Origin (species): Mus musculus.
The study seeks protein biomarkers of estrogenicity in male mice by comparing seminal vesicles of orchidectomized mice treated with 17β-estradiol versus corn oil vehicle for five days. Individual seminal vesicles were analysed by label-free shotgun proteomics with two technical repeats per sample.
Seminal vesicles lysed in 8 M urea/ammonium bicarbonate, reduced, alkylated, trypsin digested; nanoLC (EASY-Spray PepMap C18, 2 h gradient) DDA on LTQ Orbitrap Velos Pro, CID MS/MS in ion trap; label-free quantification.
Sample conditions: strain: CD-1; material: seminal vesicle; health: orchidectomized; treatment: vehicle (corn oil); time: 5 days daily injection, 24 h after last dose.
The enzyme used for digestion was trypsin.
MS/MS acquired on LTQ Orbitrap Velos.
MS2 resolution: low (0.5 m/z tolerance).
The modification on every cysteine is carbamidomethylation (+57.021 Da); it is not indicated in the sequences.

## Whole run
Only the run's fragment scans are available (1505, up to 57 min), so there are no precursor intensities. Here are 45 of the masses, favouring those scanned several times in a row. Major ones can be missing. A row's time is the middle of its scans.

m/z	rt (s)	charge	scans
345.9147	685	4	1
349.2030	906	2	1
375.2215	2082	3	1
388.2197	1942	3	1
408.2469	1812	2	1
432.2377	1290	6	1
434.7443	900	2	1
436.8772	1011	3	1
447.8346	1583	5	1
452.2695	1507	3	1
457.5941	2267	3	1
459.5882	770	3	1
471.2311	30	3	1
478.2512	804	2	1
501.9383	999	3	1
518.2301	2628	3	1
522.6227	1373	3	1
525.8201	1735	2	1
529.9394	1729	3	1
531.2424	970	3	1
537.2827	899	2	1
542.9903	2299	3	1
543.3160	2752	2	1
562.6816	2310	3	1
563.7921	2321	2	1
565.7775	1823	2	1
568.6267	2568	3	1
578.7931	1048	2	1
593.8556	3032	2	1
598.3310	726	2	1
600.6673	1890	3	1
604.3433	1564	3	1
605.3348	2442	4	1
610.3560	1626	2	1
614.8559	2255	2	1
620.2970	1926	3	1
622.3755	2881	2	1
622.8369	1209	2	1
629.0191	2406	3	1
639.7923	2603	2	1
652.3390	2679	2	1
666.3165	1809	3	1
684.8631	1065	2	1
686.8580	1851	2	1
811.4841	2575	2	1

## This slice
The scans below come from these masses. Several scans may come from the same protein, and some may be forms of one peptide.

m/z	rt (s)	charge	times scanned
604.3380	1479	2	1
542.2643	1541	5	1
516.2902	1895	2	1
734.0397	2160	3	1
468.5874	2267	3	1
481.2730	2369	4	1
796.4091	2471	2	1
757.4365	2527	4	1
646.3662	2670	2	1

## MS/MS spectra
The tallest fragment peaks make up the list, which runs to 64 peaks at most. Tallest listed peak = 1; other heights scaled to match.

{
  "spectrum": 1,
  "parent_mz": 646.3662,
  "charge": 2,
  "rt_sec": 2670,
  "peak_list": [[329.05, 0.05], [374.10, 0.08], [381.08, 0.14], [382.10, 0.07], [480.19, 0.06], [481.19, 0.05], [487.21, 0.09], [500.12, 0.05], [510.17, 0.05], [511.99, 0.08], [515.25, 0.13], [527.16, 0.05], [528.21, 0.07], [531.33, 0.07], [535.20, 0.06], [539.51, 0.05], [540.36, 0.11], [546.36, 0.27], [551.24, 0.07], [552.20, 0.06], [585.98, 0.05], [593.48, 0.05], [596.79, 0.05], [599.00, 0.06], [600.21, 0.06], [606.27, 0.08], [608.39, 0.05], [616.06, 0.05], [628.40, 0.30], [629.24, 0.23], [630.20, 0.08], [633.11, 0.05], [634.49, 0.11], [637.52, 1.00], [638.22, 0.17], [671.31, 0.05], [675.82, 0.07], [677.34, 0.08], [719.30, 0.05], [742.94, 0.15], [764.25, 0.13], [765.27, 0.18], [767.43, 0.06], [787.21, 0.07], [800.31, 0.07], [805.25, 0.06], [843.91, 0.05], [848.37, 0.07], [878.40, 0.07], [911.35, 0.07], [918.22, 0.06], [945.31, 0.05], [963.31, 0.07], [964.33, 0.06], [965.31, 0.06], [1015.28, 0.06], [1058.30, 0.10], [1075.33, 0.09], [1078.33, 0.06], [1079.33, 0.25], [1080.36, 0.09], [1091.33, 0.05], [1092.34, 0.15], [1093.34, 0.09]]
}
Peak assignments: y(3) at 381.08, y(4) at 480.19, y(5) at 551.24, y(7) at 765.27, y(8) at 878.40, y(9) at 965.31, y(10) at 1079.33, y(10)^2 at 540.36, b(5) at 527.16, b(9) at 911.35, b(10) at 1058.30, y(6)-NH3 at 633.11, b(5)-NH3 at 510.17, prec-H2O^2 at 637.52, y(10) M+1 at 1080.36
Peptide call: VLNSIN(deam)VAVFSK (55%) or VLN(deam)SINVAVFSK (30%)
The peaks do not settle the modification site.

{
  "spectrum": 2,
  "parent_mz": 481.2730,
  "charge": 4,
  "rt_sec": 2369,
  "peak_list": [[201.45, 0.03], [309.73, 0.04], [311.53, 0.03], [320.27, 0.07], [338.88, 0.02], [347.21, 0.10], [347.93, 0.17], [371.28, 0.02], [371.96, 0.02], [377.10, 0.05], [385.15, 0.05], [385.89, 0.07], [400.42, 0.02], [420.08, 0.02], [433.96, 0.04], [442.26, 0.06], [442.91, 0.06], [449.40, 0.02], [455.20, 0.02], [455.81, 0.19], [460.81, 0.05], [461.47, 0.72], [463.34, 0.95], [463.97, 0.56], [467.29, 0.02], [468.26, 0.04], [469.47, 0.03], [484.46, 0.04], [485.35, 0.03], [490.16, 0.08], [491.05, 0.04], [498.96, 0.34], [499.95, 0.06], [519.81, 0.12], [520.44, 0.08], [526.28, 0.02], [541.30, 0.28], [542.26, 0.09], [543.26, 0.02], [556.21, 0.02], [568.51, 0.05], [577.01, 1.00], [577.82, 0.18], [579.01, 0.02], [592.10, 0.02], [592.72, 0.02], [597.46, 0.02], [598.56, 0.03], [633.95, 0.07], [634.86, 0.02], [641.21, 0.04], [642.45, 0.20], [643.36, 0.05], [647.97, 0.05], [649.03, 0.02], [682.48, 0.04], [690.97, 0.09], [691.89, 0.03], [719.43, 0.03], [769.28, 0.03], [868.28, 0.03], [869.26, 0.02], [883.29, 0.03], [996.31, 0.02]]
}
Peak assignments: y(8)^2 at 463.34, y(9)^2 at 519.81, y(9)^3 at 347.21, y(11)^2 at 577.01, b(9)^2 at 442.91, b(10)^2 at 498.96, b(12)^2 at 633.95, b(13)^2 at 682.48, y(3)-NH3 at 371.28, y(5)-H2O at 541.30, y(5)-H2O M+1 at 542.26
Peptide call: VQDLQGEGGIRLPNGKLK (65%)

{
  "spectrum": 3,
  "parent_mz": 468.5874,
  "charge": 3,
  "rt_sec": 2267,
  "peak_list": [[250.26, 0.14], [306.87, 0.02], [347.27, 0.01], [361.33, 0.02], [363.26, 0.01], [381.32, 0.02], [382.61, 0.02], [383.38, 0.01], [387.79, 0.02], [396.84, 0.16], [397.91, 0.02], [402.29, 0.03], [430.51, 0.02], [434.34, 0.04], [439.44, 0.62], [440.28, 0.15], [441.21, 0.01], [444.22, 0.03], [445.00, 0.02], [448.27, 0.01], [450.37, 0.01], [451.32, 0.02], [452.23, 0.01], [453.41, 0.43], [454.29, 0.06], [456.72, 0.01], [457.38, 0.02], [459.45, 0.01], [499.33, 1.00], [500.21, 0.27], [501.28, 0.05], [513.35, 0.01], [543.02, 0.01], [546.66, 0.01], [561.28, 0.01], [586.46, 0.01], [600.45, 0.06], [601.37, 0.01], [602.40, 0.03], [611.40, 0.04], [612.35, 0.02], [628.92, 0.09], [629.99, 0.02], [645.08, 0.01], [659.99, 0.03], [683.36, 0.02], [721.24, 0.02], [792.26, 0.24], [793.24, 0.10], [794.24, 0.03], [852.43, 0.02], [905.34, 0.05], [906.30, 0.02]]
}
Peak assignments: y(3) at 402.29, y(4) at 499.33, y(4)^2 at 250.26, y(5)^2 at 306.87, y(10)^2 at 600.45, y(11)^2 at 628.92, b(6)^2 at 361.33, b(7) at 792.26, b(7)^2 at 396.84, b(8) at 905.34, b(8)^2 at 453.41, y(4) M+1 at 500.21, b(7) M+1 at 793.24, b(8) M+1 at 906.30
Peptide call: FGDKLCAIPNLR (99%)

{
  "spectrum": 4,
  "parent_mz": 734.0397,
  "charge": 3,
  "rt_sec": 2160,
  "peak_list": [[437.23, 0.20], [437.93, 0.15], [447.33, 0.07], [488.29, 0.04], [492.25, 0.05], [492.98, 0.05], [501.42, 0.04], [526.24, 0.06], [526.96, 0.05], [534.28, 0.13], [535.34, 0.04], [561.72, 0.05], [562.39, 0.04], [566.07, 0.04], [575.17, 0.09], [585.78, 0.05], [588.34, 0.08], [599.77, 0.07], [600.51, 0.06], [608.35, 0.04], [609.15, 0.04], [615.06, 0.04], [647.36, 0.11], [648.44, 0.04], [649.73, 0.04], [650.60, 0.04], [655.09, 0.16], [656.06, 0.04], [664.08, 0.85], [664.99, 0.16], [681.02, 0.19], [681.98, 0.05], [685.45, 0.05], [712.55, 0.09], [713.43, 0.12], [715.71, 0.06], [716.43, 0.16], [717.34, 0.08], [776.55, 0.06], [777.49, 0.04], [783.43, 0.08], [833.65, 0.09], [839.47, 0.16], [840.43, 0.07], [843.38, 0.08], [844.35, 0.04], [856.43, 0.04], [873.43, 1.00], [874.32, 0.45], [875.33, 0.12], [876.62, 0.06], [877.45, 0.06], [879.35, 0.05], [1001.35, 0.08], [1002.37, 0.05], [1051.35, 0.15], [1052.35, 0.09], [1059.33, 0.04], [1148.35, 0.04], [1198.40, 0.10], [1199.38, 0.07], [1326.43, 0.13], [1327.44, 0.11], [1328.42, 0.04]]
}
Peak assignments: y(5) at 447.33, y(6) at 534.28, y(7) at 647.36, y(9) at 873.43, y(9)^2 at 437.23, y(10) at 1001.35, y(11) at 1148.35, y(11)^2 at 575.17, y(13)^2 at 681.02, b(9) at 839.47, b(11) at 1051.35, b(11)^2 at 526.24, b(12) at 1198.40, b(12)^2 at 599.77, b(13) at 1326.43, b(13)^2 at 664.08, b(14)^2 at 712.55, b(16)^2 at 833.65, y(9)-NH3 at 856.43, b(6)-H2O at 562.39, y(6) M+1 at 535.34, y(7) M+1 at 648.44, b(9) M+1 at 840.43, y(9) M+1 at 874.32, y(10) M+1 at 1002.37, b(11) M+1 at 1052.35, b(12) M+1 at 1199.38, b(13) M+1 at 1327.44
Peptide call: VGVKPVGSDPDFQPELSGAGSR isolated at M+1 (90%)

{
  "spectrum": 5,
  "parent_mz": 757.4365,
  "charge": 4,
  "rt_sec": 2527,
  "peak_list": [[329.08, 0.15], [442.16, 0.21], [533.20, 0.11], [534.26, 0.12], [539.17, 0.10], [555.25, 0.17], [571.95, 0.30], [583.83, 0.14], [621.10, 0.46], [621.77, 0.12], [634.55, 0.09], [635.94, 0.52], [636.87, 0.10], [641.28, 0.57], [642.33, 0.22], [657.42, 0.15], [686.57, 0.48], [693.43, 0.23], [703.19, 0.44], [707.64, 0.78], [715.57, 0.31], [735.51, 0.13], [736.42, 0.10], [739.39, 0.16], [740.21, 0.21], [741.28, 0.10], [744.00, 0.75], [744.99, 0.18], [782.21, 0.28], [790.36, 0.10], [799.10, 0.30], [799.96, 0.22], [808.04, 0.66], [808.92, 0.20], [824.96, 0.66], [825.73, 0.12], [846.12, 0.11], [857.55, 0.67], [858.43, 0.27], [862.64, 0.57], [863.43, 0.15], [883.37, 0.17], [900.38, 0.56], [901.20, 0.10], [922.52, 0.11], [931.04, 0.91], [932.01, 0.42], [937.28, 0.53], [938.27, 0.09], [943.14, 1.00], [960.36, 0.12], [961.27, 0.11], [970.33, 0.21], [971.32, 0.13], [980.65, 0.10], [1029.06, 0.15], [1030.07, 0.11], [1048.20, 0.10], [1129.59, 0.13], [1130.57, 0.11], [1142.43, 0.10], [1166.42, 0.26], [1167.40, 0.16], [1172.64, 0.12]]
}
Peak assignments: y(6) at 641.28, y(11)^2 at 635.94, y(13)^2 at 744.00, y(14)^2 at 808.04, y(14)^3 at 539.17, y(15)^2 at 857.55, y(16)^2 at 931.04, y(16)^3 at 621.10, y(18)^2 at 1029.06, y(18)^3 at 686.57, y(19)^3 at 715.57, y(21)^2 at 1172.64, y(22)^3 at 824.96, y(23)^3 at 862.64, y(24)^3 at 900.38, b(3) at 329.08, b(5) at 555.25, b(8) at 883.37, b(10)^2 at 534.26, b(11)^2 at 583.83, b(12)^2 at 657.42, b(19)^2 at 1048.20, b(20)^2 at 1129.59, b(4) or b(8)^2 at 442.16, y(10)^2 or y(15)^3 at 571.95, b(17)^2 or y(25)^3 at 943.14, y(17)^2 or y(26)^3 at 980.65, y(6) M+1 at 642.33
Peptide call: SIQIIKAESPVFVQTDKPIYKPGQIVK (99%)

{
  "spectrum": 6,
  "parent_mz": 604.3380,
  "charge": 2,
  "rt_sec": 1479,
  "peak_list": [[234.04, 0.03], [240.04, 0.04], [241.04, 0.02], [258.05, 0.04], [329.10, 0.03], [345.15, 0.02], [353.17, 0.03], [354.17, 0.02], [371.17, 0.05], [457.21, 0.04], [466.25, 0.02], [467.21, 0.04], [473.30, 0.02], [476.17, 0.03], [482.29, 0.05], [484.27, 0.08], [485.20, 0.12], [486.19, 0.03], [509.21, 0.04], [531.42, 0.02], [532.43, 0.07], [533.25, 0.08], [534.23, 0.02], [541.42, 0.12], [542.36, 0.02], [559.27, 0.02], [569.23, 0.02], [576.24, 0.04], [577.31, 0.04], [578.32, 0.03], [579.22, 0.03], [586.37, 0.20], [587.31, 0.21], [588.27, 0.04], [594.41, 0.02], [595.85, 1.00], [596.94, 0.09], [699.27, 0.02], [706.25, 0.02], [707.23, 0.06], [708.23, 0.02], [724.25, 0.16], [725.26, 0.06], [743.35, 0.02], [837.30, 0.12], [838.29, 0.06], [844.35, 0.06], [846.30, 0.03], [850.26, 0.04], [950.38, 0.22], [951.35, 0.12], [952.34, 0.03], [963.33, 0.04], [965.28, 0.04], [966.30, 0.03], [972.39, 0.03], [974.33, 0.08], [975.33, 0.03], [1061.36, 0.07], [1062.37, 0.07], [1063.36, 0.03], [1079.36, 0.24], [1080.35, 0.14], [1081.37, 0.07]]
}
Peak assignments: y(2) at 234.04, y(4) at 509.21, y(6) at 724.25, y(7) at 837.30, y(8) at 950.38, y(9) at 1079.36, b(2) at 258.05, b(3) at 371.17, b(4) at 484.27, b(6) at 699.27, b(7) at 846.30, b(8) at 974.33, y(3)-NH3 at 345.15, y(6)-H2O at 706.25, y(6)-NH3 at 707.23, y(9)-NH3 at 1062.37, b(2)-H2O at 240.04, b(3)-H2O at 353.17, b(4)-H2O at 466.25, b(4)-NH3 at 467.21, y(6)-NH3 M+1 at 708.23, y(6) M+1 at 725.26, y(7) M+1 at 838.29, y(8) M+1 at 951.35, b(8) M+1 at 975.33, y(9)-NH3 M+1 at 1063.36, y(9) M+1 at 1080.35
Peptide call: KELLQSFQSK (99%)

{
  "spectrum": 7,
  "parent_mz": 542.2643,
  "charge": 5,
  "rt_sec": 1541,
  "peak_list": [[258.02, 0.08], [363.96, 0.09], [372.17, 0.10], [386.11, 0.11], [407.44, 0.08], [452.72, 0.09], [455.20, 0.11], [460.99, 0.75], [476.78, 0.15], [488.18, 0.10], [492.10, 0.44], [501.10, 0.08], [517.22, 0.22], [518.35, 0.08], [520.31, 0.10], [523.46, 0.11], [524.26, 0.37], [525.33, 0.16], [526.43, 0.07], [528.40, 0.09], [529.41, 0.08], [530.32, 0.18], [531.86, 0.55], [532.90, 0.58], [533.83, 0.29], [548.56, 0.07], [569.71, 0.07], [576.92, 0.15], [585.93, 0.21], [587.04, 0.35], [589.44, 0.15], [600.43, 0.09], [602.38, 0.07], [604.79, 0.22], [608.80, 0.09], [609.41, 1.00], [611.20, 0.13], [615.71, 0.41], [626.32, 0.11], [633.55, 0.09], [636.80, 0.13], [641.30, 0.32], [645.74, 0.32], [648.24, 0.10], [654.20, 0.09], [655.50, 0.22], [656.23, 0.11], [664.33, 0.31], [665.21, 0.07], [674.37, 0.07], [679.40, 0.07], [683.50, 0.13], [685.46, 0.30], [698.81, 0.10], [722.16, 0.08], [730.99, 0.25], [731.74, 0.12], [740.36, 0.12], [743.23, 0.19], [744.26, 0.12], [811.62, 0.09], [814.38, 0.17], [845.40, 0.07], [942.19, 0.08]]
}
Peak assignments: y(4) at 517.22, y(5) at 654.20, y(10)^2 at 609.41, y(11)^3 at 460.99, b(3) at 363.96, b(4) at 501.10, b(6) at 743.23, b(6)^2 at 372.17, b(8) at 942.19, b(11)^2 at 664.33, y(3)-H2O at 386.11, b(7) or b(13)^2 at 814.38, y(4) M+1 at 518.35
Peptide call: (pyro)-QHDHLEAQKQEYHQAVQHLEQK (99%)

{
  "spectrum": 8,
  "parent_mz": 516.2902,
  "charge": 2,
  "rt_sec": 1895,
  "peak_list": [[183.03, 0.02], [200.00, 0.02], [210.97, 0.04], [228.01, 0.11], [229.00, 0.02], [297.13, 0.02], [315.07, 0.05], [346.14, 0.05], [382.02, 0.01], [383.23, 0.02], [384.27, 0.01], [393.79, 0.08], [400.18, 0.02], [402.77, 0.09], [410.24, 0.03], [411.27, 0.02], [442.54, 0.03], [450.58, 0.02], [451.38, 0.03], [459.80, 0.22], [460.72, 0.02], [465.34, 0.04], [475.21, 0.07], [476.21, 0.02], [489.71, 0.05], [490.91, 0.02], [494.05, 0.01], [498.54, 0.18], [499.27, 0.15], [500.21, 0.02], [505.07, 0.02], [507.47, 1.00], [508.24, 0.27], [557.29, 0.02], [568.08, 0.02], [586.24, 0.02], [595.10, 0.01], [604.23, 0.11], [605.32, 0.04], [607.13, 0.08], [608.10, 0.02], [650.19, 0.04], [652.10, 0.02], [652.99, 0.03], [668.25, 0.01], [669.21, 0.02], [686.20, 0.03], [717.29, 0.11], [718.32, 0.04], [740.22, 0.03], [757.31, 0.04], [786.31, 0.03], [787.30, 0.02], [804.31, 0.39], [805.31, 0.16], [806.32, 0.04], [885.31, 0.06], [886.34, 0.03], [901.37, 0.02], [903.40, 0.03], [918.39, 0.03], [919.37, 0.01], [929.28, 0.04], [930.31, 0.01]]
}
Peak assignments: y(3) at 346.14, y(4) at 475.21, y(5) at 604.23, y(6) at 717.29, y(7) at 804.31, y(7)^2 at 402.77, y(8) at 918.39, y(8)^2 at 459.80, b(2) at 228.01, b(3) at 315.07, b(5) at 557.29, b(6) at 686.20, b(7) at 757.31, b(8) at 885.31, y(7)-H2O at 786.31, b(2)-NH3 at 210.97, b(3)-H2O at 297.13, b(4)-H2O at 410.24, b(6)-NH3 at 669.21, b(7)-NH3 at 740.22, prec-H2O^2 at 507.47, y(4) M+1 at 476.21, y(5) M+1 at 605.32, y(6) M+1 at 718.32, y(7) M+1 at 805.31, b(8) M+1 at 886.34, y(8) M+1 at 919.37
Peptide call: LNSLEEAKK (99%)

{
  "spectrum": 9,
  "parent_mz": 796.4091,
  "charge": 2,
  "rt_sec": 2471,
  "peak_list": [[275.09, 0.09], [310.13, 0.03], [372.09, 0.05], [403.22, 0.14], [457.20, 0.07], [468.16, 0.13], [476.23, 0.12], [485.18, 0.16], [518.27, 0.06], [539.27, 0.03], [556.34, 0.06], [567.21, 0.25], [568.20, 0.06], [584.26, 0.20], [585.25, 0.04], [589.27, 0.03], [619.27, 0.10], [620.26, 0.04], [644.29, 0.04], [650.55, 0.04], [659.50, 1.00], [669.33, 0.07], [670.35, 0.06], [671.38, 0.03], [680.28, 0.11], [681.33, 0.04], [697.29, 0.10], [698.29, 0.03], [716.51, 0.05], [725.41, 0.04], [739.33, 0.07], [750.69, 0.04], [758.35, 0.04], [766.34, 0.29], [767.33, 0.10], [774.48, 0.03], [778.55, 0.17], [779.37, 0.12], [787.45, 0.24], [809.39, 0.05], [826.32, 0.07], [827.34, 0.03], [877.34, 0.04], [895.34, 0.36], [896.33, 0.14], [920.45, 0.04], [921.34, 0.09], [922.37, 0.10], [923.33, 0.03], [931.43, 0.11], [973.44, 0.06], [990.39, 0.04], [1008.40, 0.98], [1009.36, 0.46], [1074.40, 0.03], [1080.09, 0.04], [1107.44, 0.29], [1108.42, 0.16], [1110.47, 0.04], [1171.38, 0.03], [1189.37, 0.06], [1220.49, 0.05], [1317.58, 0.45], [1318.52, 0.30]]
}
Peak assignments: y(4) at 403.22, y(5) at 518.27, y(6) at 619.27, y(7) at 766.34, y(8) at 895.34, y(9) at 1008.40, y(10) at 1107.44, y(12)^2 at 659.50, y(13)^2 at 716.51, b(3) at 372.09, b(4) at 485.18, b(5) at 584.26, b(6) at 697.29, b(7) at 826.32, b(8) at 973.44, b(9) at 1074.40, b(10) at 1189.37, y(8)-H2O at 877.34, y(9)-H2O at 990.39, b(4)-NH3 at 468.16, b(5)-NH3 at 567.21, b(6)-NH3 at 680.28, b(7)-NH3 at 809.39, b(10)-H2O at 1171.38, a(4) at 457.20, a(5) at 556.34, a(6) at 669.33, y(2) or b(2) at 275.09, y(12) or b(12) at 1317.58, prec-H2O^2 at 787.45, b(5)-NH3 M+1 at 568.20, b(5) M+1 at 585.25, y(6) M+1 at 620.26, b(6)-NH3 M+1 at 681.33, b(6) M+1 at 698.29, y(7) M+1 at 767.33, b(7) M+1 at 827.34, y(8) M+1 at 896.33, y(9) M+1 at 1009.36, y(10) M+1 at 1108.42
Peptide call: CNPLVLEFTDAGKK (99%)

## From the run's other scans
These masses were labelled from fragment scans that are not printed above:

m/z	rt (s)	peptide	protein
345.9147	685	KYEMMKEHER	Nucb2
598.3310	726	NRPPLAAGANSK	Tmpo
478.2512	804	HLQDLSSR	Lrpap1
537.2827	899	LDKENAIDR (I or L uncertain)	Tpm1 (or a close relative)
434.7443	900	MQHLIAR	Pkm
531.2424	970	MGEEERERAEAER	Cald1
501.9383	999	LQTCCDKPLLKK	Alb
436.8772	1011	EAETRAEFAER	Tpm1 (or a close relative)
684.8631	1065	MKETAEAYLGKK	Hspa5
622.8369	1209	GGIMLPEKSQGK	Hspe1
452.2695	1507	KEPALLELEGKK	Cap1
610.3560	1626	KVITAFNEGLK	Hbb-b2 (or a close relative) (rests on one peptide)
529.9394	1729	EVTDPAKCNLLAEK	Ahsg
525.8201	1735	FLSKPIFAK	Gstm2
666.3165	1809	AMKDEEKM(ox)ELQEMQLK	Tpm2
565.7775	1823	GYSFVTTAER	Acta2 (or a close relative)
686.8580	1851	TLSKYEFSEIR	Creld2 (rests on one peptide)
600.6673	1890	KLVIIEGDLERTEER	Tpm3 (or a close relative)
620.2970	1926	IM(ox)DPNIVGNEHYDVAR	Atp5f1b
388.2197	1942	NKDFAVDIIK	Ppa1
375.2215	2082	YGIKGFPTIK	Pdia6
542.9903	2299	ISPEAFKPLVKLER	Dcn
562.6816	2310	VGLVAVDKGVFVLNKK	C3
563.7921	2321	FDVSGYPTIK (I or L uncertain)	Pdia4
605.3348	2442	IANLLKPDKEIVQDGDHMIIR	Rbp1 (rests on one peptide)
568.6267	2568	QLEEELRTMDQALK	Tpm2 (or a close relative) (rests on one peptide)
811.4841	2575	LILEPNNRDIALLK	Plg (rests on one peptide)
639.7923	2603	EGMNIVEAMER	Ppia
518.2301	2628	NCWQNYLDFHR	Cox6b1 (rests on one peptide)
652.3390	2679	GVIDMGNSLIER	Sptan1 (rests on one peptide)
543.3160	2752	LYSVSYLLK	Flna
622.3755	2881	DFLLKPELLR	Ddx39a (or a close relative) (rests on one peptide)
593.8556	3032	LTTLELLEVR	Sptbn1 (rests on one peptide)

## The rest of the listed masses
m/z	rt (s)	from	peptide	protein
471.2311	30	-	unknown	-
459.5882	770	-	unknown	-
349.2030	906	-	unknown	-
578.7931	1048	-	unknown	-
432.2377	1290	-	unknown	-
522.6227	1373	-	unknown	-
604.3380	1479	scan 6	KELLQSFQSK	Clu
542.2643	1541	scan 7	(pyro)-QHDHLEAQKQEYHQAVQHLEQK	Nucb2
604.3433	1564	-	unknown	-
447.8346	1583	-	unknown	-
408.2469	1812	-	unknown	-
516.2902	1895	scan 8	LNSLEEAKK	Clu
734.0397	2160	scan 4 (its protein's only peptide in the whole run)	VGVKPVGSDPDFQPELSGAGSR isolated at M+1	Txnl1 (rests on one peptide)
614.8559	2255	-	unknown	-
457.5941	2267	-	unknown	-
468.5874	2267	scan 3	FGDKLCAIPNLR	Alb
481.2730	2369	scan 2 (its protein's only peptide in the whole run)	VQDLQGEGGIRLPNGKLK (uncertain)	Ikzf2, if the peptide is right (rests on one peptide)
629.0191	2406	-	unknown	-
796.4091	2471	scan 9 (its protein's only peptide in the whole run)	CNPLVLEFTDAGKK	MLV-related proviral Env polyprotein (P10404) (rests on one peptide)
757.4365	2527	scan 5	SIQIIKAESPVFVQTDKPIYKPGQIVK	Pzp
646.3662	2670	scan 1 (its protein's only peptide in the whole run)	VLNSIN(deam)VAVFSK (site uncertain)	Afm (rests on one peptide)

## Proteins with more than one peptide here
- Scans 6 and 8: 2 peptides of Clusterin (Clu, Q06890). These scans cover residues 70-78 and 341-350 of its 448 residues.